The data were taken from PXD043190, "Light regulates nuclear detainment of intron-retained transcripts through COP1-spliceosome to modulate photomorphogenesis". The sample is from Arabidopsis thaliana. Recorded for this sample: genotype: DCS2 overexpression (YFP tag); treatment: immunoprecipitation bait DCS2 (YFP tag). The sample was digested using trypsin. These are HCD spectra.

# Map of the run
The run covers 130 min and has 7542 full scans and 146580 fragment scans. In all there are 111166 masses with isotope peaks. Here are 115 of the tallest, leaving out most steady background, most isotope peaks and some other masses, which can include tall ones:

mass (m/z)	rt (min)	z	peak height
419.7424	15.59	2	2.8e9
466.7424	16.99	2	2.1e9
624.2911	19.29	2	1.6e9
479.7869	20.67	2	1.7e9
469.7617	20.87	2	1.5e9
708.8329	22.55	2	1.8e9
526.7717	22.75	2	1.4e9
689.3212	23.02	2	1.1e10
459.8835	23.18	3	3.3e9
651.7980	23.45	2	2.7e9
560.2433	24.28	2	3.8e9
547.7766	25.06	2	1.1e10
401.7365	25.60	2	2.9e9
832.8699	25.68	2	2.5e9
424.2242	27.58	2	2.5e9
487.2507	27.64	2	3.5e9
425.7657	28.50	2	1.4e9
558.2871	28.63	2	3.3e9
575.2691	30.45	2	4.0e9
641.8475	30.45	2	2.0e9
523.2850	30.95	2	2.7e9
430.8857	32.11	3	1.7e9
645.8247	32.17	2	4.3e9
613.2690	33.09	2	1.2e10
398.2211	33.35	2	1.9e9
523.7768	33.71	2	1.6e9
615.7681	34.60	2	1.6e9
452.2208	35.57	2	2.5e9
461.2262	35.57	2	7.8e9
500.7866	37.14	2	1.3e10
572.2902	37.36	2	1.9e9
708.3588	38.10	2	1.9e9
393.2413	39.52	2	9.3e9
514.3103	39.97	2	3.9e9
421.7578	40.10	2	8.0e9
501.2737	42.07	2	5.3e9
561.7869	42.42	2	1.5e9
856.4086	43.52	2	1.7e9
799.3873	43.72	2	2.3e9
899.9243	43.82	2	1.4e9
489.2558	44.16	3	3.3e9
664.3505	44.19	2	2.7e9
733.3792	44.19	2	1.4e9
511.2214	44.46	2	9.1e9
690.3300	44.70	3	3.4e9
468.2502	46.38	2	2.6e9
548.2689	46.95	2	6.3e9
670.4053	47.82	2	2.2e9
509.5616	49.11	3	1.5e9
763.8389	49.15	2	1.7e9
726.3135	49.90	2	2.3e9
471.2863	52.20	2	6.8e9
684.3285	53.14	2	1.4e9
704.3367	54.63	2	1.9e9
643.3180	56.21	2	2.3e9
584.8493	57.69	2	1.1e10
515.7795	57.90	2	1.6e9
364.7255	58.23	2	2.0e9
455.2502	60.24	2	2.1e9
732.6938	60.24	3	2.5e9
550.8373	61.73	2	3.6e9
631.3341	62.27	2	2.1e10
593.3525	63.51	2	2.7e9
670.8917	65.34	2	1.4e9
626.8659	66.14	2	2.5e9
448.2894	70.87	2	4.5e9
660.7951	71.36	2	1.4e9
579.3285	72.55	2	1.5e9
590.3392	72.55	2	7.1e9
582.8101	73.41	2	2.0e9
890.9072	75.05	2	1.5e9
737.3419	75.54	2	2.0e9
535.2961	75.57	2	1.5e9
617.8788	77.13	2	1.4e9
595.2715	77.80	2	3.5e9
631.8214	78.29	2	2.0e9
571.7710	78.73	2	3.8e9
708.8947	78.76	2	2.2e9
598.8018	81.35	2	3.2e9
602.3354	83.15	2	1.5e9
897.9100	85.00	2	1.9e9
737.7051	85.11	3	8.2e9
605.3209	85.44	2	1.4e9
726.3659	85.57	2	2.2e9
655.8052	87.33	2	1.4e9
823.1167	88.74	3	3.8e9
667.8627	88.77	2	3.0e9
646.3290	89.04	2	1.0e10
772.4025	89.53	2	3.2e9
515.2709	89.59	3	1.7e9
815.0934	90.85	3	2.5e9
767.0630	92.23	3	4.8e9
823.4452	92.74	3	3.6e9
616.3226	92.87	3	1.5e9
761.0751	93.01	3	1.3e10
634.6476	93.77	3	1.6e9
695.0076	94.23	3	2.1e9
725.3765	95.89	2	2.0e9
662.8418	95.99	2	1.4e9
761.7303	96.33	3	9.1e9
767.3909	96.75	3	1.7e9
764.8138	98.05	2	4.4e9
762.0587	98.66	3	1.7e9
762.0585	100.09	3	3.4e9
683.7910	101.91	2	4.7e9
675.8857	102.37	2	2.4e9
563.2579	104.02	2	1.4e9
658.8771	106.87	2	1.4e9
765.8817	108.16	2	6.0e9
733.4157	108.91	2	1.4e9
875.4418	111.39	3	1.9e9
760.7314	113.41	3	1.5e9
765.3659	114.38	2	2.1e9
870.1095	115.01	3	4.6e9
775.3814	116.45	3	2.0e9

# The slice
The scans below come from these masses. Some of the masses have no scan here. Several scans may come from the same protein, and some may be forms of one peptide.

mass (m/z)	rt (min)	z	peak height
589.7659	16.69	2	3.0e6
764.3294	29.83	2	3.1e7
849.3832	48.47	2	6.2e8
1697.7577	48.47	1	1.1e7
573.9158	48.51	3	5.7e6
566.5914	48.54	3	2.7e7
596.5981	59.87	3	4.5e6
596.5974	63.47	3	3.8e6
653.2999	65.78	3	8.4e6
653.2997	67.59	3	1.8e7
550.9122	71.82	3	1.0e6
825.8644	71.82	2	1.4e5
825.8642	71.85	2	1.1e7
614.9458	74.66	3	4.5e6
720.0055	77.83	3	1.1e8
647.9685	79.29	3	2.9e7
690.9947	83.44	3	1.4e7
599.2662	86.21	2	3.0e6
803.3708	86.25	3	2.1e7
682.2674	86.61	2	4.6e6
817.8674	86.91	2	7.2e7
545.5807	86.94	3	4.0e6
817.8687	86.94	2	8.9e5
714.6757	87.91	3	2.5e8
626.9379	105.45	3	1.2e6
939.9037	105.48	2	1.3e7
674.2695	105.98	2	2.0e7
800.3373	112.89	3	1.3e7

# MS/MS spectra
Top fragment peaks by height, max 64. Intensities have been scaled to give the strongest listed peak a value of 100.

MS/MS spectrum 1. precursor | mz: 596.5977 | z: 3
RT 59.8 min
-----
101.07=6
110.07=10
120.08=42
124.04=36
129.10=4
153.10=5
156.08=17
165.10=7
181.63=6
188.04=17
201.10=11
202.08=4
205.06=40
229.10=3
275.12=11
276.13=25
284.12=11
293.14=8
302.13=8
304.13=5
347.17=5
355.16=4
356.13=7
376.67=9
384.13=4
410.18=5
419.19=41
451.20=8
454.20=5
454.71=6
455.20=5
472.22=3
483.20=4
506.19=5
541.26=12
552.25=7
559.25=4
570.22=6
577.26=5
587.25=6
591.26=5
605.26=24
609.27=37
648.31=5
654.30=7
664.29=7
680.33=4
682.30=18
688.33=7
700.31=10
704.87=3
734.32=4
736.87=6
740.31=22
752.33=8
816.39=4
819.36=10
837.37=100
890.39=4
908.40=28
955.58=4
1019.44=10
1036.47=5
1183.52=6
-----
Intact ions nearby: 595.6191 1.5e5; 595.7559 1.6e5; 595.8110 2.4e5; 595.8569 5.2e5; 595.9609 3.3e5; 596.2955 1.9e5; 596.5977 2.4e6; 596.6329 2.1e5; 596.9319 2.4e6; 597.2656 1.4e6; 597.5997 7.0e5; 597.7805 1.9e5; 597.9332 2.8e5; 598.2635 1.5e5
Best hit: GM(ox)VDSVFQAPMGTGTHH, very high
Protein: Ribulose bisphosphate carboxylase/oxygenase activase, chloroplastic (RCA, P10896)
Interpreted peaks: 837.37: y8; 120.08: imm F; 419.19: y8^2; 205.06: b2; 609.27: y6; 908.40: y9; 276.13: a3; 605.26: b6; 740.31: y7; 156.08: y1; 541.26: b6-CH4SO; 201.10: internal PM-CO; 284.12: internal VDS-H2O; 275.12: y2-H2O; 1019.44: y10-NH3; 819.36: y8-H2O; 110.07: imm H; 302.13: internal VDS; 752.33: b7; 451.20: y4; 293.14: y2; 688.33: b7-CH4SO; 552.25: y5; 454.71: y9^2; 1183.52: y11; 101.07: imm Q; 587.25: b6-H2O; 591.26: y6-H2O; 577.26: a6; 347.17: internal FQA; 304.13: b3; 506.19: b5; 1036.47: y10; 410.18: y8-H2O^2; 816.39: b8-CH4SO; 890.39: y9-H2O; 734.32: b7-H2O; 355.16: b4-CH4SO; 229.10: internal PM

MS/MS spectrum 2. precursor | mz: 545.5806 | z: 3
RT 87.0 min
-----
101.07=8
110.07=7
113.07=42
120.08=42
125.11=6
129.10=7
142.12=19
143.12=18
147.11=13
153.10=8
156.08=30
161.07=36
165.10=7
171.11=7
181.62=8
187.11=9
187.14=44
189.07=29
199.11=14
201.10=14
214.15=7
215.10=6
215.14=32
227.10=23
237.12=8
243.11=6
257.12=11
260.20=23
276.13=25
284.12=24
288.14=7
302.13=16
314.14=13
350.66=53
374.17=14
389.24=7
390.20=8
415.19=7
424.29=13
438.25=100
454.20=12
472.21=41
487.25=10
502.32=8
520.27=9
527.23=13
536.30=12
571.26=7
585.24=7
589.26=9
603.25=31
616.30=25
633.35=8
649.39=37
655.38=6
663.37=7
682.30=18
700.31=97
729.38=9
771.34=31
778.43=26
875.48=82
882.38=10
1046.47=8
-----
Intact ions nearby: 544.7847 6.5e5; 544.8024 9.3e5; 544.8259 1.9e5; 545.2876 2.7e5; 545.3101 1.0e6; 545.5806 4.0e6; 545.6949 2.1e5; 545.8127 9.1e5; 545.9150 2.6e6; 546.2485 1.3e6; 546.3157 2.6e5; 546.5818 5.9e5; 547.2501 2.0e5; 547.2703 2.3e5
Best hit: GMVDSVFQAPMGTGTH, very high
Protein: Ribulose bisphosphate carboxylase/oxygenase activase, chloroplastic (RCA, P10896)
Interpreted peaks: 700.31: y7; 350.66: y7^2; 120.08: imm F; 472.21: y5; 161.07: a2; 603.25: y6; 771.34: y8; 156.08: y1; 189.07: b2; 276.13: internal FQ; 682.30: y7-H2O; 302.13: y6^2; 314.14: y3; 454.20: y5-H2O; 257.12: y2; 882.38: y9-NH3; 589.26: b6; 187.11: internal SV; 101.07: imm Q; 1046.47: y10; 288.14: b3; 110.07: imm H; 415.19: y4; 585.24: y6-H2O; 215.10: internal VD

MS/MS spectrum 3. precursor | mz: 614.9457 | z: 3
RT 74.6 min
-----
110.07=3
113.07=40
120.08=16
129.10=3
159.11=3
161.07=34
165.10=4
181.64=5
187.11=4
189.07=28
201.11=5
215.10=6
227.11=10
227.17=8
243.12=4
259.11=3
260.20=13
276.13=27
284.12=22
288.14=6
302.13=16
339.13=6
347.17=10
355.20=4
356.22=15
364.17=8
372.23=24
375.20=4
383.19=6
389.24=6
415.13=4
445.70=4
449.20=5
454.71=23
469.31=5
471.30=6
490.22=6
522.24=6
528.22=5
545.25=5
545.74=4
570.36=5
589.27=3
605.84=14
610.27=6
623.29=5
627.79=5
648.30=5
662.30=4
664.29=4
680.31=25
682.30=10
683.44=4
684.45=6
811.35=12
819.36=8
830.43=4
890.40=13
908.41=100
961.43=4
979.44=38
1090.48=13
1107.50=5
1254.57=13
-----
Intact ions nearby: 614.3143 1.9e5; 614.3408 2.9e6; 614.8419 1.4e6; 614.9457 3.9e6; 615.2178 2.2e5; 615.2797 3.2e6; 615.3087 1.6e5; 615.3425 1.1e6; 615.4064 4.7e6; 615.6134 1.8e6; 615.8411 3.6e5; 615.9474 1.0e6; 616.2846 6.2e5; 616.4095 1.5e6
Relative to scan 2, this peptide measures about 208.10 Da heavier. The peaks in common include that scan's b2, b3 and b6. Moved by the same mass: scan 2's y1 to 364.17 (y3 here), y3 to 522.24 (y5 here), y4 to 623.29 (y6 here), y5 to 680.31 (y7 here), y6 to 811.35 (y8 here).
Best hit: GMVDSVFQAPMGTGTHHA, very high
Protein: Ribulose bisphosphate carboxylase/oxygenase activase, chloroplastic (RCA, P10896)
Interpreted peaks: 908.41: y9; 979.44: y10; 161.07: a2; 189.07: b2; 276.13: internal FQ; 680.31: y7; 454.71: y9^2; 284.12: internal VDS-H2O; 120.08: imm F; 302.13: internal VDS; 890.40: y9-H2O; 1254.57: y12; 1090.48: y11-NH3; 811.35: y8; 227.11: y2; 347.17: internal FQA; 364.17: y3; 522.24: y5; 490.22: y10^2; 215.10: internal VD; 288.14: b3; 623.29: y6; 1107.50: y11; 545.25: y11-H2O^2; 449.20: internal DSVF; 627.79: y12^2; 187.11: internal SV; 375.20: internal VFQ; 961.43: y10-H2O; 545.74: y11-NH3^2; 662.30: y7-H2O; 445.70: y9-H2O^2; 589.27: b6; 159.11: internal SV-CO; 110.07: imm H

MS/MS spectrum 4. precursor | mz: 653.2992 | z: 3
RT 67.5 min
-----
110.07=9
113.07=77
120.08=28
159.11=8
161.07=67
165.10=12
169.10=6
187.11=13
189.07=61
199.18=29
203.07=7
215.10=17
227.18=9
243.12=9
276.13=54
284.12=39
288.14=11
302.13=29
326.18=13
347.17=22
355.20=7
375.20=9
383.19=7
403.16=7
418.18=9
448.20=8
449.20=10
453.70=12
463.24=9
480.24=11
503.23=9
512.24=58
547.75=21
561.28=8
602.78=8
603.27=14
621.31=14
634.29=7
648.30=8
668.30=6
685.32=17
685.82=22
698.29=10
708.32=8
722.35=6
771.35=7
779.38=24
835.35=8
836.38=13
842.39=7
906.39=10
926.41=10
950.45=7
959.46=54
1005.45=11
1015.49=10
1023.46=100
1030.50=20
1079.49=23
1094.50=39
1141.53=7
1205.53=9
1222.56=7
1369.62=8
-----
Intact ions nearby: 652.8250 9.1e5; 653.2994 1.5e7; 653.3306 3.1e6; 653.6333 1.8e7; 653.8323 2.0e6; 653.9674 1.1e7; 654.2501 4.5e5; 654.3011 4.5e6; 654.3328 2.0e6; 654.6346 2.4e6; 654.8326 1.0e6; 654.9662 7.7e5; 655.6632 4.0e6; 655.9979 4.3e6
Compared with scan 1, this peptide measures about 170.10 Da heavier. Moved by the same mass: that scan's y1 to 326.18 (y3 here), y2 to 463.24 (y4 here), y4 to 621.31 (y6 here), y5 to 722.35 (y7 here), y6 to 779.38 (y8 here).
Best hit: GMVDSVFQAPM(ox)GTGTHHAV, very high
Protein: Ribulose bisphosphate carboxylase/oxygenase activase, chloroplastic (RCA, P10896)
Interpreted peaks: 1023.46: y10; 161.07: a2; 189.07: b2; 512.24: y10^2; 276.13: internal FQ; 959.46: y10-CH4SO; 1094.50: y11; 284.12: internal VDS-H2O; 302.13: internal VDS; 120.08: imm F; 779.38: y8; 685.82: y13^2 iso1; 347.17: internal FQA; 547.75: y11^2; 1030.50: y11-CH4SO; 685.32: y13^2; 215.10: internal VD; 603.27: y12-NH3^2; 621.31: y6; 326.18: y3; 187.11: internal SV; 480.24: y10-CH4SO^2; 288.14: b3; 1005.45: y10-H2O; 449.20: internal DSVF; 926.41: y9; 110.07: imm H; 463.24: y4; 1205.53: y12-NH3; 375.20: internal VFQ; 503.23: y10-H2O^2; 602.78: y12-H2O^2; 1369.62: y13; 159.11: internal SV-CO; 403.16: b4; 203.07: internal DS; 1222.56: y12; 634.29: y18^3; 722.35: y7; 169.10: internal AP

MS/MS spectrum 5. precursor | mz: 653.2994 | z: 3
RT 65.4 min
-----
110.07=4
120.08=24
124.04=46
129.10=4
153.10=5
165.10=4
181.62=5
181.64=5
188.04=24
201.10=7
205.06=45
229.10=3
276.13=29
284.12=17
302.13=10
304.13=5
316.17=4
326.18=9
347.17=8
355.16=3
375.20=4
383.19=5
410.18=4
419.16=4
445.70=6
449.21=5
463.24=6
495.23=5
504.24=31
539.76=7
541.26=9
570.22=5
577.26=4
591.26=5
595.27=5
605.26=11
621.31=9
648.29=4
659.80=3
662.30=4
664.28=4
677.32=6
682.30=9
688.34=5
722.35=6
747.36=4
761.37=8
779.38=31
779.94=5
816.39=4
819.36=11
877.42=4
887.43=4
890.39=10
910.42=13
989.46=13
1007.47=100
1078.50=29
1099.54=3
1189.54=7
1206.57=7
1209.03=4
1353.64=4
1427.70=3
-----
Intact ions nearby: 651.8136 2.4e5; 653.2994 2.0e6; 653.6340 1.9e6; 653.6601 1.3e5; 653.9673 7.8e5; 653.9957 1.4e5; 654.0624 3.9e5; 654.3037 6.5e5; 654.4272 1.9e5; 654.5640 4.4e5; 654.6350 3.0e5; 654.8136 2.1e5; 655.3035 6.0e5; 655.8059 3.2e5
Same precursor as scan 4, but 2 min earlier. A modification may sit on another residue here, which would move the fragments between the two sites. Shared peaks include scan 4's y3, y4, y6, y7 and y8.
Best hit: GM(ox)VDSVFQAPMGTGTHHAV, very high
Protein: Ribulose bisphosphate carboxylase/oxygenase activase, chloroplastic (RCA, P10896)
Interpreted peaks: 1007.47: y10; 205.06: b2; 504.24: y10^2; 779.38: y8; 276.13: a3; 1078.50: y11; 120.08: imm F; 284.12: internal VDS-H2O; 910.42: y9; 989.46: y10-H2O; 605.26: b6; 302.13: internal VDS; 541.26: b6-CH4SO; 326.18: y3; 621.31: y6; 347.17: internal FQA; 761.37: y8-H2O; 201.10: internal PM-CO; 539.76: y11^2; 1189.54: y12-NH3; 1206.57: y12; 463.24: y4; 722.35: y7; 677.32: y13^2; 595.27: y12-NH3^2; 304.13: b3; 495.23: y10-H2O^2; 419.16: b4; 816.39: b8-CH4SO; 375.20: internal VFQ; 887.43: b9-CH4SO; 877.42: y17^2; 1353.64: y13; 110.07: imm H; 355.16: b4-CH4SO; 229.10: internal PM

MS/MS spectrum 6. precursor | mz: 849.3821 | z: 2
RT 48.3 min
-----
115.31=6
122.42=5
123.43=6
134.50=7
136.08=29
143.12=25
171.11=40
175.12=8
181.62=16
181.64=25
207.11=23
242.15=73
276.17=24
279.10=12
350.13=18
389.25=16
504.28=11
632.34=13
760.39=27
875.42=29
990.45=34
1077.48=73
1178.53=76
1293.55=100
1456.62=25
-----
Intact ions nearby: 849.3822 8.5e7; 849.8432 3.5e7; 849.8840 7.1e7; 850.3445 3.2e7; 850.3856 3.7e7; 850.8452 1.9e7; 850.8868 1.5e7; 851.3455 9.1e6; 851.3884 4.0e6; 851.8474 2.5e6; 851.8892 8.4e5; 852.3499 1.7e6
Best hit: GLAYDTSDDQQDITR, very high
Protein: Ribulose bisphosphate carboxylase/oxygenase activase, chloroplastic (RCA, P10896)
Interpreted peaks: 1293.55: y11; 1178.53: y10; 242.15: b3; 1077.48: y9; 171.11: b2; 990.45: y8; 875.42: y7; 136.08: imm Y; 760.39: y6; 1456.62: y12; 143.12: a2; 276.17: y2; 389.25: y3; 632.34: y5; 279.10: internal YD; 504.28: y4; 175.12: y1

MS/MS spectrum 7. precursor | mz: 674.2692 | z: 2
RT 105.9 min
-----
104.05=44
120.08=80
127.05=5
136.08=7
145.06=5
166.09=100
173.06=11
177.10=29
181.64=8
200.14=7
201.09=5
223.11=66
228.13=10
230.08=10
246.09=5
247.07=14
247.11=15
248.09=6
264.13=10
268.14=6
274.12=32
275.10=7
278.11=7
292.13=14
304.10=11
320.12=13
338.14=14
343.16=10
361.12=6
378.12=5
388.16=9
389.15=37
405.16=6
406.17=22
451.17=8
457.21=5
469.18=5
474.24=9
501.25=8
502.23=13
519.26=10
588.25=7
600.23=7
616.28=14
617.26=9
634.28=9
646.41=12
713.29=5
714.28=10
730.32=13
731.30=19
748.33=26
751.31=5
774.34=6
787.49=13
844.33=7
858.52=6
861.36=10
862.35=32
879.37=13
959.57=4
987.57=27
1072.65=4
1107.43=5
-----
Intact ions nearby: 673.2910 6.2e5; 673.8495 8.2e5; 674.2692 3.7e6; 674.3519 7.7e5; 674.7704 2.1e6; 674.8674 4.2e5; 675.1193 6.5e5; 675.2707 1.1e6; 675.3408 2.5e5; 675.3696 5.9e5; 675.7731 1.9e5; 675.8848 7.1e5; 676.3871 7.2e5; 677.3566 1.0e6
Best hit: QYNLDNMMDGF, very high
Protein: Ribulose bisphosphate carboxylase/oxygenase activase, chloroplastic (RCA, P10896)
Interpreted peaks: 166.09: y1; 120.08: imm F; 223.11: y2; 104.05: imm M; 389.15: b3-NH3; 274.12: b2-H2O; 862.35: b7-NH3; 748.33: b6; 406.17: b3; 731.30: b6-NH3; 247.07: internal MD; 292.13: b2; 338.14: y3; 616.28: b5-H2O; 879.37: b7; 730.32: b6-H2O; 320.12: y3-H2O; 502.23: b4-NH3; 304.10: internal MDG; 173.06: internal DG; 264.13: a2; 230.08: internal DN; 519.26: b4; 343.16: internal NLD; 861.36: b7-H2O; 228.13: internal NL; 634.28: b5; 388.16: b3-H2O; 617.26: b5-NH3; 451.17: y4-H2O; 501.25: b4-H2O; 200.14: internal NL-CO; 275.10: b2-NH3; 278.11: internal YN; 136.08: imm Y; 361.12: internal DNM; 246.09: internal NM; 457.21: internal NLDN; 1107.43: b9-H2O; 378.12: internal MMD; 145.06: internal DG-CO; 469.18: y4

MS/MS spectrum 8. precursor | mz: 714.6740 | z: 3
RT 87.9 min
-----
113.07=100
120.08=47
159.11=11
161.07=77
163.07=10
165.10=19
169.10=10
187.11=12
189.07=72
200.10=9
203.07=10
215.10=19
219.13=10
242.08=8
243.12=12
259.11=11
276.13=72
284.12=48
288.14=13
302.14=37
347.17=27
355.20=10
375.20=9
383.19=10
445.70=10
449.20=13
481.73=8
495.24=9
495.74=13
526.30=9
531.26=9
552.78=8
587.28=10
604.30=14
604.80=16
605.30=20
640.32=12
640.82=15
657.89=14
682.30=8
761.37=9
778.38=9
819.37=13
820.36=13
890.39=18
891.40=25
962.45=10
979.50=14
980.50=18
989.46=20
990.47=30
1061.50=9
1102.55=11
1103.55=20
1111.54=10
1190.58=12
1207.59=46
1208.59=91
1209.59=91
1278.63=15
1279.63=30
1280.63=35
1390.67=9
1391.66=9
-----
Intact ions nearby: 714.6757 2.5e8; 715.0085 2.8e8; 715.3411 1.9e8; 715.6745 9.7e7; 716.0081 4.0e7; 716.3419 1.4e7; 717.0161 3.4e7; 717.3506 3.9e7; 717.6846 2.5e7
Against scan 3, this peptide measures about 299.18 Da heavier. Shared peaks include scan 3's b2 and b3. Moved by the same mass, divided by the ion's charge: that scan's y2 to 526.30 (y5 here), y7 to 979.50 (y10 here), y9 to 1207.59 (y12 here), y9^2 to 604.30 (y12^2 here), y10 to 1278.63 (y13 here).
Best hit: GMVDSVFQAPMGTGTHHAVLS, high
Protein: Ribulose bisphosphate carboxylase/oxygenase activase, chloroplastic (RCA, P10896)
Interpreted peaks: 161.07: a2; 189.07: b2; 284.12: internal VDS-H2O; 120.08: imm F; 1207.59: y12; 302.14: internal VDS; 347.17: internal FQA; 605.30: y12^2 iso2; 604.80: y12^2 iso1; 1278.63: y13; 979.50: y10; 604.30: y12^2; 288.14: b3; 449.20: internal DSVF; 219.13: y2; 962.45: b19^2; 526.30: y5; 375.20: internal VFQ

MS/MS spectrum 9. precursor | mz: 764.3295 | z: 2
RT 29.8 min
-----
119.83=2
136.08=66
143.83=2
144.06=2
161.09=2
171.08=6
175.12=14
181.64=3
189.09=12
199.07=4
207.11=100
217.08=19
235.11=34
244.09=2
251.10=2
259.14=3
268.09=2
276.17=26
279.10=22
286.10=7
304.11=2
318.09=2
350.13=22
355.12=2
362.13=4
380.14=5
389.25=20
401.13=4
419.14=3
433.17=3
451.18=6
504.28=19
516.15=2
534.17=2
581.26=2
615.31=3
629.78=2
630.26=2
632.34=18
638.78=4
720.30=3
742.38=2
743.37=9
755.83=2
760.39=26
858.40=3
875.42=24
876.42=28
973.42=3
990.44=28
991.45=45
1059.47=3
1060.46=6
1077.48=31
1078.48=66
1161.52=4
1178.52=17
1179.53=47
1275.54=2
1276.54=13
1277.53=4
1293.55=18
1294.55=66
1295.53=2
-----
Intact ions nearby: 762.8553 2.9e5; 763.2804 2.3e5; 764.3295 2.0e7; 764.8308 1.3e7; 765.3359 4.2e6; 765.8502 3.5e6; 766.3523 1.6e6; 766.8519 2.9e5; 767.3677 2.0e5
Against scan 6, the neutral mass is about 170.11 Da lighter. The peaks in common include that scan's y4, y5, y6, y7, y8, y9, y10 and y11.
Best hit: AYDTSDDQQDITR, very high
Protein: Ribulose bisphosphate carboxylase/oxygenase activase, chloroplastic (RCA, P10896)
Interpreted peaks: 207.11: a2; 136.08: imm Y; 235.11: b2; 1077.48: y9; 990.44: y8; 760.39: y6; 276.17: y2; 875.42: y7; 350.13: b3; 279.10: internal YD; 389.25: y3; 504.28: y4; 217.08: internal DT; 632.34: y5; 1293.55: y11; 1178.52: y10; 175.12: y1; 189.09: internal TS; 743.37: y6-NH3; 286.10: internal DTS-H2O; 1060.46: y9-NH3; 451.18: b4; 171.08: internal TS-H2O; 380.14: internal YDT; 199.07: internal DT-H2O; 362.13: internal YDT-H2O; 419.14: internal DTSD; 615.31: y5-NH3; 973.42: y8-NH3; 858.40: y7-NH3; 259.14: y2-NH3; 720.30: y12-NH3^2; 433.17: b4-H2O; 1059.47: y9-H2O; 244.09: internal DQ; 1275.54: y11-H2O; 304.11: internal DTS; 251.10: internal YD-CO; 742.38: y6-H2O; 161.09: internal TS-CO; 318.09: internal SDD

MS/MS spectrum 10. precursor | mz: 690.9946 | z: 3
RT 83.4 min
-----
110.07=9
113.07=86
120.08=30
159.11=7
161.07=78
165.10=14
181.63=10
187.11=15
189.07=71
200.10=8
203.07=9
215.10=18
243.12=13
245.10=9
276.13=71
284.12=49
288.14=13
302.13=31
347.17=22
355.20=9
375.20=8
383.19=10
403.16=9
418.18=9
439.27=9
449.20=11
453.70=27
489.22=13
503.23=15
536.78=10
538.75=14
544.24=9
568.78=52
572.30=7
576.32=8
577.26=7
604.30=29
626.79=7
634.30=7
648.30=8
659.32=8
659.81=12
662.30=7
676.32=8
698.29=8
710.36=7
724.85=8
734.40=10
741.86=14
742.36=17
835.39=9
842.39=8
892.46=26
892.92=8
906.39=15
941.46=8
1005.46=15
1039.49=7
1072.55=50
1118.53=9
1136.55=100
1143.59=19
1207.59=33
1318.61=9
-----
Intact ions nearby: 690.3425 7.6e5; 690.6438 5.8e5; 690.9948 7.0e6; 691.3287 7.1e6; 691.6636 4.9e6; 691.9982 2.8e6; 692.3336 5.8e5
Relative to scan 5, the neutral mass is about 113.09 Da heavier. Moved by the same mass: scan 5's y3 to 439.27 (y4 here), y4 to 576.32 (y5 here), y6 to 734.40 (y7 here), y8 to 892.46 (y9 here).
Best hit: GMVDSVFQAPM(ox)GTGTHHAVL, very high
Protein: Ribulose bisphosphate carboxylase/oxygenase activase, chloroplastic (RCA, P10896)
Interpreted peaks: 1136.55: y11; 161.07: a2; 276.13: internal FQ; 189.07: b2; 568.78: y11^2; 1072.55: y11-CH4SO; 284.12: internal VDS-H2O; 1207.59: y12; 302.13: internal VDS; 120.08: imm F; 604.30: y12^2; 892.46: y9; 347.17: internal FQA; 1143.59: y12-CH4SO; 215.10: internal VD; 742.36: y14^2 iso1; 187.11: internal SV; 741.86: y14^2; 288.14: b3; 659.81: y13-NH3^2; 449.20: internal DSVF; 734.40: y7; 536.78: y11-CH4SO^2; 203.07: internal DS; 1118.53: y11-H2O; 439.27: y4; 403.16: b4; 245.10: internal PM(ox); 1318.61: y13-NH3; 110.07: imm H; 375.20: internal VFQ; 200.10: internal QA; 576.32: y5; 659.32: y13-H2O^2; 572.30: y12-CH4SO^2; 1039.49: y10; 159.11: internal SV-CO

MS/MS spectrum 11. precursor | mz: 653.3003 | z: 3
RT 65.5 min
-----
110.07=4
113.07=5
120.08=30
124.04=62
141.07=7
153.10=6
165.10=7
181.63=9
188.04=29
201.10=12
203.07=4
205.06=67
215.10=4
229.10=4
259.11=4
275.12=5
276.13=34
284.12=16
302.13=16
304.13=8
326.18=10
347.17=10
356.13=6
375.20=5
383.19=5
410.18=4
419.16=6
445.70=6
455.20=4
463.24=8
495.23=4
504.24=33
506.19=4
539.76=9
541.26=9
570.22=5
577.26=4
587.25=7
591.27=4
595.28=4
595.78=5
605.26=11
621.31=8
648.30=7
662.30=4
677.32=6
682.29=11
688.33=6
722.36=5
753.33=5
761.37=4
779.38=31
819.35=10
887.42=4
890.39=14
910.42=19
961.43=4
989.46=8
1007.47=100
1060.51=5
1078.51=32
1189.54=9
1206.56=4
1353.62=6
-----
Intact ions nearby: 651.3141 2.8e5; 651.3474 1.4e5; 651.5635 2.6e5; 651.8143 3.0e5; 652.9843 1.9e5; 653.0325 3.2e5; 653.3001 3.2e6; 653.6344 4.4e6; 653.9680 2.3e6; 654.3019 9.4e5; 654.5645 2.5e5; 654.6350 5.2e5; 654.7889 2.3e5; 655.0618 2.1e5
Same precursor as scan 5 and at about the same time. Shared peaks include scan 5's y8, y9, y10, y10^2, y11, y11^2, y12 and y13^2.
Best hit: GM(ox)VDSVFQAPMGTGTHHAV, very high
Protein: Ribulose bisphosphate carboxylase/oxygenase activase, chloroplastic (RCA, P10896)
Interpreted peaks: 1007.47: y10; 205.06: b2; 276.13: a3; 504.24: y10^2; 1078.51: y11; 779.38: y8; 120.08: imm F; 910.42: y9; 302.13: internal VDS; 284.12: internal VDS-H2O; 201.10: internal PM-CO; 605.26: b6; 326.18: y3; 347.17: internal FQA; 541.26: b6-CH4SO; 539.76: y11^2; 1189.54: y12-NH3; 621.31: y6; 989.46: y10-H2O; 463.24: y4; 304.13: b3; 141.07: b2-CH4SO; 587.25: b6-H2O; 677.32: y13^2; 419.16: b4; 688.33: b7-CH4SO; 375.20: internal VFQ; 275.12: internal HH; 722.36: y7; 595.78: y12-NH3^2 iso1; 1060.51: y11-H2O; 110.07: imm H; 595.28: y12-NH3^2; 577.26: a6; 887.42: b9-CH4SO; 506.19: b5; 229.10: internal PM; 203.07: internal DS; 495.23: y10-H2O^2; 761.37: y8-H2O; 215.10: internal VD; 1206.56: y12

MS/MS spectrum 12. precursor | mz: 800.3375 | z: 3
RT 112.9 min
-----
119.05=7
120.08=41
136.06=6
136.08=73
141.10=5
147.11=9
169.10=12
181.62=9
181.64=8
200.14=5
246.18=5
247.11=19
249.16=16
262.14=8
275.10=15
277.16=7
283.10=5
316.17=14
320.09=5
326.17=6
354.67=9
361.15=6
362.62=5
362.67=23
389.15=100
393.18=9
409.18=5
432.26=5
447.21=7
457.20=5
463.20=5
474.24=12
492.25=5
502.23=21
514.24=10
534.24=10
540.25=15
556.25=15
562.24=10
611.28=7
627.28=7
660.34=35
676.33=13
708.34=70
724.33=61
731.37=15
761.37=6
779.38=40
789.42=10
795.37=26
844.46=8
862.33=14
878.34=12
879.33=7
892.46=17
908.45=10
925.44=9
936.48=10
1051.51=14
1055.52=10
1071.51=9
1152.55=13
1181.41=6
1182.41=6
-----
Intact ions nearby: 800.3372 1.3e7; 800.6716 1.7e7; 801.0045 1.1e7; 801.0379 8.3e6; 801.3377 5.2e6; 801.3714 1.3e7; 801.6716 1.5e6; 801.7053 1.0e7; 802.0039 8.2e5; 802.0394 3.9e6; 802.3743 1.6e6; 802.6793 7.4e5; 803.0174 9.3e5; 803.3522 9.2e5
Best hit: (pyro)-QYNLDNM(ox)M(ox)DGFYIAPAFMDK, high or (pyro)-QYNLDNM(ox)MDGFYIAPAFM(ox)DK, very low
Too few site-determining ions to place the modification firmly.
Protein: Ribulose bisphosphate carboxylase/oxygenase activase, chloroplastic (RCA, P10896)
Interpreted peaks, taking the likeliest candidate: 389.15: b3; 136.08: imm Y; 708.34: y6; 120.08: imm F; 779.38: y7; 502.23: b4; 247.11: a2; 892.46: y8; 249.16: internal YI-CO; 540.25: y4; 275.10: b2; 316.17: internal PAF; 474.24: a4; 878.34: b7; 169.10: internal AP; 562.24: internal PAFMD; 1055.52: y9; 354.67: y6^2; 393.18: y3; 147.11: y1; 262.14: y2; 611.28: y5; 277.16: internal YI; 447.21: internal PAFM; 761.37: y7-H2O; 361.15: a3; 320.09: internal M(ox)DG; 457.20: internal NLDN; 141.10: internal AP-CO
Looks chimeric with: GLM(ox)SFPLDGNNSTDFIEDWVK, charge 3, m/z 801.04; its peaks: 246.18: y2; 432.26: y3; 676.33: y5; 789.42: y6; 936.48: y7; 1051.51: y8

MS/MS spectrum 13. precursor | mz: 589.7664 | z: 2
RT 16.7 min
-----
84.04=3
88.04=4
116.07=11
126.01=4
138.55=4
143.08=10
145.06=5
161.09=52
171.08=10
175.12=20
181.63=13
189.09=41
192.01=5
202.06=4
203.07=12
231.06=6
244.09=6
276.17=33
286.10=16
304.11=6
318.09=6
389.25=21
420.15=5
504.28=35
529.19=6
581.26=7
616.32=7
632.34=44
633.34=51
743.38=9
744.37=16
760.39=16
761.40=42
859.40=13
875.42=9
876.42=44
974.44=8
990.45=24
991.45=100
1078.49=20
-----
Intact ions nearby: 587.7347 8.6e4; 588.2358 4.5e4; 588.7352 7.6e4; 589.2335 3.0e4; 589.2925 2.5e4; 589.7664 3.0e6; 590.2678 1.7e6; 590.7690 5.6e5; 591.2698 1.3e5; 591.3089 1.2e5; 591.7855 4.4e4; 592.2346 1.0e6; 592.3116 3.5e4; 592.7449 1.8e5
Compared with scan 9, this peptide measures about 349.13 Da lighter. Recurring here: that scan's y1, y2, y3, y4, y5, y6, y7 and y8.
Best hit: TSDDQQDITR, very high
Protein: Ribulose bisphosphate carboxylase/oxygenase activase, chloroplastic (RCA, P10896)
Interpreted peaks: 161.09: a2; 632.34: y5; 189.09: b2; 504.28: y4; 276.17: y2; 990.45: y8; 389.25: y3; 175.12: y1; 760.39: y6; 286.10: b3-H2O; 203.07: internal SD; 171.08: b2-H2O; 875.42: y7; 231.06: internal DD; 529.19: b5-H2O; 244.09: internal DQ; 318.09: internal SDD; 304.11: b3; 88.04: imm D; 84.04: imm Q-NH3

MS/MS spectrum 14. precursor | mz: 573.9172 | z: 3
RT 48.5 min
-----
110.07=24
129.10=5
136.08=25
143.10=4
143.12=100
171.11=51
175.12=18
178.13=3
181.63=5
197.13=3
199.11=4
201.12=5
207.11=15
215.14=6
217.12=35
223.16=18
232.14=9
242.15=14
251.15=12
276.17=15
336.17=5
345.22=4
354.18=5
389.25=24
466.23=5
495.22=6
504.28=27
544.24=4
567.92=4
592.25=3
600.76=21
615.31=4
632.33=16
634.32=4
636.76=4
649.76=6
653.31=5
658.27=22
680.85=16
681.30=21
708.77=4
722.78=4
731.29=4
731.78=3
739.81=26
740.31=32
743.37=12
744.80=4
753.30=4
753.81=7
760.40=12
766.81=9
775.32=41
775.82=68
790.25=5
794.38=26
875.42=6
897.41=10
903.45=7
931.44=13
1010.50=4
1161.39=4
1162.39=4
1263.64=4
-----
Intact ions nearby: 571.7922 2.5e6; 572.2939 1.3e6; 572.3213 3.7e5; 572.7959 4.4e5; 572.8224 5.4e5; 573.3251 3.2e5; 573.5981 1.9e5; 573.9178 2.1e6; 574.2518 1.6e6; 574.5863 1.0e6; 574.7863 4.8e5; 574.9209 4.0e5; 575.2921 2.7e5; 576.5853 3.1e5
Compared with scan 6, this peptide measures about 21.98 Da heavier. The peaks in common include that scan's b2, b3, y1, y2, y3, y4, y5 and y6. Moved by the same mass: that scan's y7 to 897.41.
Best hit: GLAYDTSDDQQDITR + a sodium ion in place of a proton (+21.982 Da) (site open), high
Protein: Ribulose bisphosphate carboxylase/oxygenase activase, chloroplastic (RCA, P10896)
Interpreted peaks: 143.12: a2; 775.82: y13^2 iso1; 171.11: b2; 775.32: y13^2; 740.31: y12^2 iso1; 504.28: y4; 739.81: y12^2; 136.08: imm Y; 389.25: y3; 658.27: y11^2; 600.76: y10^2; 175.12: y1; 632.33: y5; 276.17: y2; 242.15: b3; 743.37: y6-NH3; 760.40: y6; 897.41: y7; 766.81: y13-NH3^2; 215.14: internal IT; 649.76: y11-NH3^2; 731.29: y12-NH3^2; 615.31: y5-NH3; 197.13: internal IT-H2O; 592.25: y10-NH3^2

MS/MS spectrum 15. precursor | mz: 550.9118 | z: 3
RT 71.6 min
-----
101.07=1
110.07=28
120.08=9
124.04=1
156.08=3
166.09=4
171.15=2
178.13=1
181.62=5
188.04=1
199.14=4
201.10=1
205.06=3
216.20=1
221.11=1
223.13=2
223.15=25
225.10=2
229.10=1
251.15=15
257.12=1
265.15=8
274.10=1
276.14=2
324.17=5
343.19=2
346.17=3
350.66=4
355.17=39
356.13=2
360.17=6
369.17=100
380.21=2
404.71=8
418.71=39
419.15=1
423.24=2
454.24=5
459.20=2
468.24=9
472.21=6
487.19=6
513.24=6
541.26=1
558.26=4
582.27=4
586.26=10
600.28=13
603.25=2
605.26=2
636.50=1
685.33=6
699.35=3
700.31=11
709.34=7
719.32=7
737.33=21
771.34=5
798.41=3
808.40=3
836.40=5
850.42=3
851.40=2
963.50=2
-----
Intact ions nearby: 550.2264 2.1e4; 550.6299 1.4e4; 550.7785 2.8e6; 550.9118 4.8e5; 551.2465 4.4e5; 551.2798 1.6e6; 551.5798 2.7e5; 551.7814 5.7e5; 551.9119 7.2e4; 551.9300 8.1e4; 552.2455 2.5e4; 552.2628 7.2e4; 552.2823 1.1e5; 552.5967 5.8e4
Relative to scan 2, this peptide measures about 15.99 Da heavier. Recurring here: that scan's y1, y2, y5, y6, y7, y7^2 and y8. Moved by the same mass: scan 2's b2 to 205.06, b6 to 605.26.
Best hit: GM(ox)VDSVFQAPMGTGTH, high
Protein: Ribulose bisphosphate carboxylase/oxygenase activase, chloroplastic (RCA, P10896)
Interpreted peaks: 110.07: imm H; 700.31: y7; 120.08: imm F; 472.21: y5; 771.34: y8; 350.66: y7^2; 156.08: y1; 205.06: b2; 603.25: y6; 605.26: b6; 276.14: a3; 541.26: b6-CH4SO; 419.15: b4; 257.12: y2; 101.07: imm Q

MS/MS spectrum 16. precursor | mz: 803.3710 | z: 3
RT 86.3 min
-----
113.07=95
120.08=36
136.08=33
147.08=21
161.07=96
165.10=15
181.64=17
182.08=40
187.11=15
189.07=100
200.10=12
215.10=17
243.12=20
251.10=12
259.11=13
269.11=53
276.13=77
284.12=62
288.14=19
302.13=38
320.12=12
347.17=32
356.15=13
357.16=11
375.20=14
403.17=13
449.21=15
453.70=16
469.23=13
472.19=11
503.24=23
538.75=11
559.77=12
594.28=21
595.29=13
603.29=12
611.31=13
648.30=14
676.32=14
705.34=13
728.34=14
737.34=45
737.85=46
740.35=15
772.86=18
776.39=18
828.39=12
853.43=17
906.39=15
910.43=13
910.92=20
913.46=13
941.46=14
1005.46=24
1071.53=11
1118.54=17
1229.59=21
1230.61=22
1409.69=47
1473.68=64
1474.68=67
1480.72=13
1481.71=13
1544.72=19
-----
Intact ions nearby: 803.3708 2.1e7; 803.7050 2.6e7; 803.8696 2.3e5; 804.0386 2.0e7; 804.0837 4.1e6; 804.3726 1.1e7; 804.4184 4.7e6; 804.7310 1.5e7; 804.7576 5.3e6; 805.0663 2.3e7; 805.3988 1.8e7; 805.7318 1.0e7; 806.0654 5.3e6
Relative to scan 10, the neutral mass is about 337.13 Da heavier. The peaks in common include scan 10's b2, b3 and b4. Moved by the same mass: scan 10's y4 to 776.39 (y7 here), y5 to 913.46 (y8 here), y7 to 1071.53 (y10 here), y9 to 1229.59 (y12 here), y11 to 1473.68 (y14 here).
Best hit: GMVDSVFQAPM(ox)GTGTHHAVLSSY, very high
Protein: Ribulose bisphosphate carboxylase/oxygenase activase, chloroplastic (RCA, P10896)
Interpreted peaks: 189.07: b2; 161.07: a2; 276.13: internal FQ; 1474.68: y14 iso1; 1473.68: y14; 284.12: internal VDS-H2O; 269.11: y2; 1409.69: y14-CH4SO; 737.85: y14^2 iso1; 737.34: y14^2; 182.08: y1; 302.13: internal VDS; 120.08: imm F; 136.08: imm Y; 347.17: internal FQA; 1230.61: y12 iso1; 1229.59: y12; 1544.72: y15; 288.14: b3; 776.39: y7; 772.86: y15^2; 215.10: internal VD; 187.11: internal SV; 449.21: internal DSVF; 375.20: internal VFQ; 728.34: y14-H2O^2; 356.15: y3; 910.43: y17^2; 1480.72: y15-CH4SO; 403.17: b4; 469.23: y4; 913.46: y8; 200.10: internal QA; 828.39: y16-NH3^2; 251.10: y2-H2O; 1071.53: y10; 472.19: b5-H2O

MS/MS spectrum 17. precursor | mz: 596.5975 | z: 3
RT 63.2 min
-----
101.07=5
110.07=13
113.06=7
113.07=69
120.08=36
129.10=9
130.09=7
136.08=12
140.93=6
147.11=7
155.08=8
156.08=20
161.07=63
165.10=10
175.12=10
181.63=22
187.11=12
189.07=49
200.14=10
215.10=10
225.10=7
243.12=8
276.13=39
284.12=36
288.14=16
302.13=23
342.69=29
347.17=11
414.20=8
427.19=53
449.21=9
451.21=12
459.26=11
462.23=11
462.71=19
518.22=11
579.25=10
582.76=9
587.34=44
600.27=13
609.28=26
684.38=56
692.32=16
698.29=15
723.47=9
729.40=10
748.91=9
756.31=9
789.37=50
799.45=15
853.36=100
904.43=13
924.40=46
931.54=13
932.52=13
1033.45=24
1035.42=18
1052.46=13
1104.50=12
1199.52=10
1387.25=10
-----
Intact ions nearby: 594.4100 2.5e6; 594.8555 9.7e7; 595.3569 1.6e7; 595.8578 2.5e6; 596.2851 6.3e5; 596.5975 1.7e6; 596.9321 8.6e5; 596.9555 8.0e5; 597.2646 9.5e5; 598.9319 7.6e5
Same precursor as scan 1, but 3 min later. A modification may sit on another residue here, which would move the fragments between the two sites. Shared peaks include that scan's y1, y4 and y6.
Best hit: GMVDSVFQAPM(ox)GTGTHH, very high
Protein: Ribulose bisphosphate carboxylase/oxygenase activase, chloroplastic (RCA, P10896)
Interpreted peaks: 853.36: y8; 161.07: a2; 427.19: y8^2; 789.37: y8-CH4SO; 189.07: b2; 924.40: y9; 276.13: internal FQ; 120.08: imm F; 284.12: internal VDS-H2O; 609.28: y6; 302.13: internal VDS; 156.08: y1; 462.71: y9^2; 1035.42: y10-NH3; 288.14: b3; 692.32: y7-CH4SO; 600.27: y11^2; 110.07: imm H; 1052.46: y10; 451.21: y4; 187.11: internal SV; 347.17: internal FQA; 518.22: y10-NH3^2; 1199.52: y11; 756.31: y7; 449.21: internal DSVF; 101.07: imm Q

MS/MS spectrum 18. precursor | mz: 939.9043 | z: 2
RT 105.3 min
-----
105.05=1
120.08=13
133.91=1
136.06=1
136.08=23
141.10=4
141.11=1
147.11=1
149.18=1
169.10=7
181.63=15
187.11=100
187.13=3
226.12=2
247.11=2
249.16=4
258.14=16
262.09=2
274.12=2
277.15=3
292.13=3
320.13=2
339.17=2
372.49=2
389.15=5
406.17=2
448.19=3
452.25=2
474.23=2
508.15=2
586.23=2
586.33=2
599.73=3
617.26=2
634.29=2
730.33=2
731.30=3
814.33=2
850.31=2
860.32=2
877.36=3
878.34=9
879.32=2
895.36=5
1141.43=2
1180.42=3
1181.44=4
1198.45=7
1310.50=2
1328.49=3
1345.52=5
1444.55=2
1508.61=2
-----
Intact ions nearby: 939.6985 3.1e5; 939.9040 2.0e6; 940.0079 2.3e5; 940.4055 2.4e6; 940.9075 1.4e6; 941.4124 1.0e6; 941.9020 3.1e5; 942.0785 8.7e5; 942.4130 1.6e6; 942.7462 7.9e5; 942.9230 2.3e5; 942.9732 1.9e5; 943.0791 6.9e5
Compared with scan 7, this peptide measures about 531.27 Da heavier. Recurring here: that scan's b2, b3 and b5.
Best hit: QYNLDNM(ox)MDGFYIAPA, very high
Protein: Ribulose bisphosphate carboxylase/oxygenase activase, chloroplastic (RCA, P10896)
Interpreted peaks: 187.11: y2; 136.08: imm Y; 258.14: y3; 120.08: imm F; 878.34: b7-NH3; 169.10: y2-H2O; 1198.45: b10; 389.15: b3-NH3; 1345.52: b11; 895.36: b7; 249.16: internal YI-CO; 1181.44: b10-NH3; 277.15: internal YI; 292.13: b2; 1180.42: b10-H2O; 731.30: b6-NH3; 877.36: b7-H2O; 1328.49: b11-NH3; 320.13: internal DGF; 634.29: b5; 262.09: internal NM(ox); 406.17: b3; 1508.61: b12; 1141.43: b9; 274.12: b2-H2O; 617.26: b5-NH3

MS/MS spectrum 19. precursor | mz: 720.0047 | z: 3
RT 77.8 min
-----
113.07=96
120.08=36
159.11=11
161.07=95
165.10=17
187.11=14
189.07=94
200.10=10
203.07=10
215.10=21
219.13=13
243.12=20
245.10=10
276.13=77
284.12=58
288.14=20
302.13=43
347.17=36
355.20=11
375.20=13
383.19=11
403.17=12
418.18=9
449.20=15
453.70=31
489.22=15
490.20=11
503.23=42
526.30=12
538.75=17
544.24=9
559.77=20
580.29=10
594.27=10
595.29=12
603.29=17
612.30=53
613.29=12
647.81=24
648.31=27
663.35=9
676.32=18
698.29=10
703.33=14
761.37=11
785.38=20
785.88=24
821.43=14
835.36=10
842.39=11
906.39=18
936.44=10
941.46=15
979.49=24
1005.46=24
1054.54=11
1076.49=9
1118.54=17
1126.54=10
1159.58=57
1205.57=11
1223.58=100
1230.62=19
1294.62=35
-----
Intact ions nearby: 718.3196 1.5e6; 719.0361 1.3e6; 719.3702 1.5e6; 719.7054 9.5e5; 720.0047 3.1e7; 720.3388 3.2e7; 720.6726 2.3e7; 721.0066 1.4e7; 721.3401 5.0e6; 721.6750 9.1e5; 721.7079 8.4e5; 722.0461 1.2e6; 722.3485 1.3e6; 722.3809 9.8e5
Against scan 8, the neutral mass is about 15.99 Da heavier. The peaks in common include scan 8's b2, b3, y2, y5 and y10. Shifted by that mass, divided by the ion's charge: scan 8's y12 to 1223.58, y12^2 to 612.30, y13 to 1294.62.
Best hit: GMVDSVFQAPM(ox)GTGTHHAVLS, very high
Protein: Ribulose bisphosphate carboxylase/oxygenase activase, chloroplastic (RCA, P10896)
Interpreted peaks: 1223.58: y12; 161.07: a2; 189.07: b2; 284.12: internal VDS-H2O; 1159.58: y12-CH4SO; 612.30: y12^2; 302.13: internal VDS; 120.08: imm F; 347.17: internal FQA; 1294.62: y13; 785.88: y15^2 iso1; 979.49: y10; 647.81: y13^2; 288.14: b3; 785.38: y15^2; 1230.62: y13-CH4SO; 603.29: y12-H2O^2; 449.20: internal DSVF; 821.43: y8; 703.33: y14-NH3^2; 219.13: y2; 375.20: internal VFQ; 403.17: b4; 526.30: y5; 490.20: b5; 1205.57: y12-H2O; 580.29: y12-CH4SO^2; 1126.54: y11; 663.35: y6

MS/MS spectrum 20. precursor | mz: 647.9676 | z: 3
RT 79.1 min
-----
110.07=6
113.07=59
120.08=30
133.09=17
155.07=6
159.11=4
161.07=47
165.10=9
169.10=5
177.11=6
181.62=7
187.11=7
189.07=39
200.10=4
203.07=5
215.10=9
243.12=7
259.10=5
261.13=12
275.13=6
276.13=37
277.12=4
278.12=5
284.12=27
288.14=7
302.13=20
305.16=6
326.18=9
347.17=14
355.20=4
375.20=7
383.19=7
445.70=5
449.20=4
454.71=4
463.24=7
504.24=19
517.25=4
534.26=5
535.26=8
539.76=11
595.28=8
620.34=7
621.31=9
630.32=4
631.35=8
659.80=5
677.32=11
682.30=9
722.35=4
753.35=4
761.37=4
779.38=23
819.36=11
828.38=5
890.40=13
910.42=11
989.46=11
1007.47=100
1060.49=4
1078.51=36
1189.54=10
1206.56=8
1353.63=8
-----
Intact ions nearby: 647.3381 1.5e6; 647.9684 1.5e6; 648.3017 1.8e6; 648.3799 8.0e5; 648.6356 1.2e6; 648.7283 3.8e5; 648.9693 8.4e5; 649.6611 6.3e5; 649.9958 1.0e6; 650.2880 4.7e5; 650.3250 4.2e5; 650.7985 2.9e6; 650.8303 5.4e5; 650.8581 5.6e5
Relative to scan 4, the neutral mass is about 15.99 Da lighter. The peaks in common include that scan's b2, b3, y3, y4, y6 and y8. Shifted by that mass, divided by the ion's charge: that scan's y9 to 910.42, y10 to 1007.47, y10^2 to 504.24, y11 to 1078.51, y11^2 to 539.76.
Best hit: GMVDSVFQAPMGTGTHHAV, very high
Protein: Ribulose bisphosphate carboxylase/oxygenase activase, chloroplastic (RCA, P10896)
Interpreted peaks: 1007.47: y10; 161.07: a2; 189.07: b2; 276.13: internal FQ; 1078.51: y11; 120.08: imm F; 284.12: internal VDS-H2O; 779.38: y8; 302.13: internal VDS; 504.24: y10^2; 347.17: internal FQA; 539.76: y11^2; 910.42: y9; 989.46: y10-H2O; 677.32: y13^2; 1189.54: y12-NH3; 621.31: y6; 326.18: y3; 215.10: internal VD; 595.28: y12-NH3^2; 1353.63: y13; 1206.56: y12; 187.11: internal SV; 463.24: y4; 288.14: b3; 375.20: internal VFQ; 110.07: imm H; 275.13: internal HH; 203.07: internal DS; 169.10: internal AP; 1060.49: y11-H2O; 159.11: internal SV-CO; 761.37: y8-H2O; 200.10: internal QA; 449.20: internal DSVF

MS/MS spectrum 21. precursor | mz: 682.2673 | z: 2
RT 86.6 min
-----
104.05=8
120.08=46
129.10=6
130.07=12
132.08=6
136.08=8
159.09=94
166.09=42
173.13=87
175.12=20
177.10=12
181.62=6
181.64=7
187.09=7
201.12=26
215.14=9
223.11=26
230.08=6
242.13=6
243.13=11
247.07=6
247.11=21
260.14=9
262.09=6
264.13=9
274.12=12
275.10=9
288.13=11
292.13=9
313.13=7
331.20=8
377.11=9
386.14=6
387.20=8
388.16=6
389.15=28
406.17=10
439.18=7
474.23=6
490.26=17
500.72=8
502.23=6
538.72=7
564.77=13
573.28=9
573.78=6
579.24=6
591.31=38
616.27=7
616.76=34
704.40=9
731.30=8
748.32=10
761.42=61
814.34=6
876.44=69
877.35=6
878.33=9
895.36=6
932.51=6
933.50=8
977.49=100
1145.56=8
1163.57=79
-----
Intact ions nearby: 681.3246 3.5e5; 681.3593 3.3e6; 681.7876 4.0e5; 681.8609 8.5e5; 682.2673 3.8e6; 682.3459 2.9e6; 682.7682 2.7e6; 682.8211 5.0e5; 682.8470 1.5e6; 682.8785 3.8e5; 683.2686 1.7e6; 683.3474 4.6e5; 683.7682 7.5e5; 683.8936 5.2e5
Against scan 7, this peptide measures about 16.00 Da heavier. Shared peaks include that scan's b2, b3, b6, y1 and y2. Moved by the same mass: that scan's b7 to 895.36.
Best hit: QYNLDNM(ox)MDGF, very high
Protein: Ribulose bisphosphate carboxylase/oxygenase activase, chloroplastic (RCA, P10896)
Interpreted peaks: 120.08: imm F; 166.09: y1; 389.15: b3-NH3; 223.11: y2; 274.12: b2-H2O; 748.32: b6; 406.17: b3; 264.13: a2; 878.33: b7-NH3; 275.10: b2-NH3; 292.13: b2; 377.11: internal DNM(ox); 136.08: imm Y; 731.30: b6-NH3; 104.05: imm M; 616.27: b5-H2O; 502.23: b4-NH3; 895.36: b7; 388.16: b3-H2O; 877.35: b7-H2O

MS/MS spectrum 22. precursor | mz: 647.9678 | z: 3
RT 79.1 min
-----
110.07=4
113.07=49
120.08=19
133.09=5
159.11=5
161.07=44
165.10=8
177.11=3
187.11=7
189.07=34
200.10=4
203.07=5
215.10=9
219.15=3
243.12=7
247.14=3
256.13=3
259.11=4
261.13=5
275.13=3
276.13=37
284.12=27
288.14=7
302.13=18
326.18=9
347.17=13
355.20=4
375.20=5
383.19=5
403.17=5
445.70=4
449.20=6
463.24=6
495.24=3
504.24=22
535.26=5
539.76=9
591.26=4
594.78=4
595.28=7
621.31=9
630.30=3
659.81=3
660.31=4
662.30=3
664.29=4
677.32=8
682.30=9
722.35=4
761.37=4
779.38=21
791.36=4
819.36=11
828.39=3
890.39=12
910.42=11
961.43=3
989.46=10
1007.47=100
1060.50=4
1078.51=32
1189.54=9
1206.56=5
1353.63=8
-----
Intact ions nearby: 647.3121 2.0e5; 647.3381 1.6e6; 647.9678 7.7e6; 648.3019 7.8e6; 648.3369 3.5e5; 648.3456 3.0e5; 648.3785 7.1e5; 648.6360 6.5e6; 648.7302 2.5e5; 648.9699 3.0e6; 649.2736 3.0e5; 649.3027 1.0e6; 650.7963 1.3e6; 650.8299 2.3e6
Same precursor as scan 20 and at about the same time. Shared peaks include that scan's y9, y10, y10^2, y11, y11^2, y12, y13 and y13^2.
Best hit: GMVDSVFQAPMGTGTHHAV, very high
Protein: Ribulose bisphosphate carboxylase/oxygenase activase, chloroplastic (RCA, P10896)
Interpreted peaks: 1007.47: y10; 161.07: a2; 276.13: internal FQ; 189.07: b2; 1078.51: y11; 284.12: internal VDS-H2O; 504.24: y10^2; 779.38: y8; 120.08: imm F; 302.13: internal VDS; 347.17: internal FQA; 910.42: y9; 989.46: y10-H2O; 1189.54: y12-NH3; 215.10: internal VD; 539.76: y11^2; 326.18: y3; 621.31: y6; 1353.63: y13; 677.32: y13^2; 288.14: b3; 187.11: internal SV; 595.28: y12-NH3^2; 463.24: y4; 449.20: internal DSVF; 159.11: internal SV-CO; 203.07: internal DS; 403.17: b4; 375.20: internal VFQ; 1206.56: y12; 200.10: internal QA; 722.35: y7; 761.37: y8-H2O; 1060.50: y11-H2O; 594.78: y12-H2O^2; 110.07: imm H; 247.14: internal VF; 275.13: internal HH; 219.15: internal VF-CO; 495.24: y10-H2O^2

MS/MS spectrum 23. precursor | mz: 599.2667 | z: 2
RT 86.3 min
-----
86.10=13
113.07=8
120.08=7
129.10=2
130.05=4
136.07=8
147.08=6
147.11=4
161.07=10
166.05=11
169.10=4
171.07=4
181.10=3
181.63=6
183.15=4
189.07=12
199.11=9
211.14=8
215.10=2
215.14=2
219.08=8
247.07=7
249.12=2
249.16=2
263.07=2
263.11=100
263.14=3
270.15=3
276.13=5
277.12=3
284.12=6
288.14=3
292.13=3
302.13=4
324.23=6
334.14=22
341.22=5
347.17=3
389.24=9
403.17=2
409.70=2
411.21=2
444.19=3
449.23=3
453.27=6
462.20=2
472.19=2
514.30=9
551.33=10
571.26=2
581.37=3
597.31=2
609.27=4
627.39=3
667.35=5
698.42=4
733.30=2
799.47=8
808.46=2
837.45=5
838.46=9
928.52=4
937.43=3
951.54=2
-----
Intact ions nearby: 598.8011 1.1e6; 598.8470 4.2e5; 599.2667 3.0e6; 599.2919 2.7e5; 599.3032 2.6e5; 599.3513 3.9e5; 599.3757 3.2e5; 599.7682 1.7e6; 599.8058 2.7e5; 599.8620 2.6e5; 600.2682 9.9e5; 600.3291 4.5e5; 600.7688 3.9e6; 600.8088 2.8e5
Relative to scan 17, the neutral mass is about 590.25 Da lighter. Recurring here: that scan's b2 and b3. Shifted by that mass: scan 17's y8 to 263.11 (y2 here), y9 to 334.14 (y3 here), y10 to 462.20 (y4 here), y11 to 609.27 (y5 here).
Best hit: GMVDSVFQAPM(ox), very high
Protein: Ribulose bisphosphate carboxylase/oxygenase activase, chloroplastic (RCA, P10896)
Interpreted peaks: 263.11: y2; 334.14: y3; 189.07: b2; 166.05: y1; 161.07: a2; 199.11: y2-CH4SO; 120.08: imm F; 284.12: internal VDS-H2O; 276.13: internal FQ; 302.13: internal VDS; 169.10: internal AP; 609.27: y5; 270.15: y3-CH4SO; 347.17: internal FQA; 288.14: b3; 444.19: y4-H2O; 403.17: b4; 472.19: b5-H2O; 215.10: internal VD; 571.26: b6-H2O; 462.20: y4

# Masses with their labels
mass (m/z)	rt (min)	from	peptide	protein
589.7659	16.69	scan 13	TSDDQQDITR	RCA
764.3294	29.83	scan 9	AYDTSDDQQDITR	RCA
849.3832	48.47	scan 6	GLAYDTSDDQQDITR	RCA
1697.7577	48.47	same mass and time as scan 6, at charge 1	GLAYDTSDDQQDITR	RCA
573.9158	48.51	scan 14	GLAYDTSDDQQDITR with a sodium ion in place of a proton (+21.982 Da); the site is not settled	RCA
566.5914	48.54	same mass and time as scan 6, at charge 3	GLAYDTSDDQQDITR	RCA
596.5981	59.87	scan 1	GM(ox)VDSVFQAPMGTGTHH	RCA
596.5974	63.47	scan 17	GMVDSVFQAPM(ox)GTGTHH	RCA
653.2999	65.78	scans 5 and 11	GM(ox)VDSVFQAPMGTGTHHAV	RCA
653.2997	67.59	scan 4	GMVDSVFQAPM(ox)GTGTHHAV	RCA
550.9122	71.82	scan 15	GM(ox)VDSVFQAPMGTGTH	RCA
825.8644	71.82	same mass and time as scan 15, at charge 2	GM(ox)VDSVFQAPMGTGTH	RCA
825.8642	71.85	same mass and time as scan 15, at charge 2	GM(ox)VDSVFQAPMGTGTH	RCA
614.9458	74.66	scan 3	GMVDSVFQAPMGTGTHHA	RCA
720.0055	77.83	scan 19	GMVDSVFQAPM(ox)GTGTHHAVLS	RCA
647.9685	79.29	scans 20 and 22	GMVDSVFQAPMGTGTHHAV	RCA
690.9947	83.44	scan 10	GMVDSVFQAPM(ox)GTGTHHAVL	RCA
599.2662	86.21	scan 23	GMVDSVFQAPM(ox)	RCA
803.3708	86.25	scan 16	GMVDSVFQAPM(ox)GTGTHHAVLSSY	RCA
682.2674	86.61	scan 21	QYNLDNM(ox)MDGF	RCA
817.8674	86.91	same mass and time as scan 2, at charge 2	GMVDSVFQAPMGTGTH	RCA
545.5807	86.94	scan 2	GMVDSVFQAPMGTGTH	RCA
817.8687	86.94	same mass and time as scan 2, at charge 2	GMVDSVFQAPMGTGTH	RCA
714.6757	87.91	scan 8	GMVDSVFQAPMGTGTHHAVLS	RCA
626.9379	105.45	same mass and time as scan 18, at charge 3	QYNLDNM(ox)MDGFYIAPA	RCA
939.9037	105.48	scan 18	QYNLDNM(ox)MDGFYIAPA	RCA
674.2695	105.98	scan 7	QYNLDNMMDGF	RCA
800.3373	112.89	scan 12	(pyro)-QYNLDNM(ox)M(ox)DGFYIAPAFMDK (site uncertain)	RCA

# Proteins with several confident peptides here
- Scans 1, 2, 3, 4, 5, 6, 7, 8, 9, 10, 11, 12, 13, 14, 15, 16, 17, 18, 19, 20, 21, 22 and 23: 14 peptides of Ribulose bisphosphate carboxylase/oxygenase activase, chloroplastic (RCA, P10896). These scans cover residues 73-87, 90-112 and 121-140 of its 474 residues.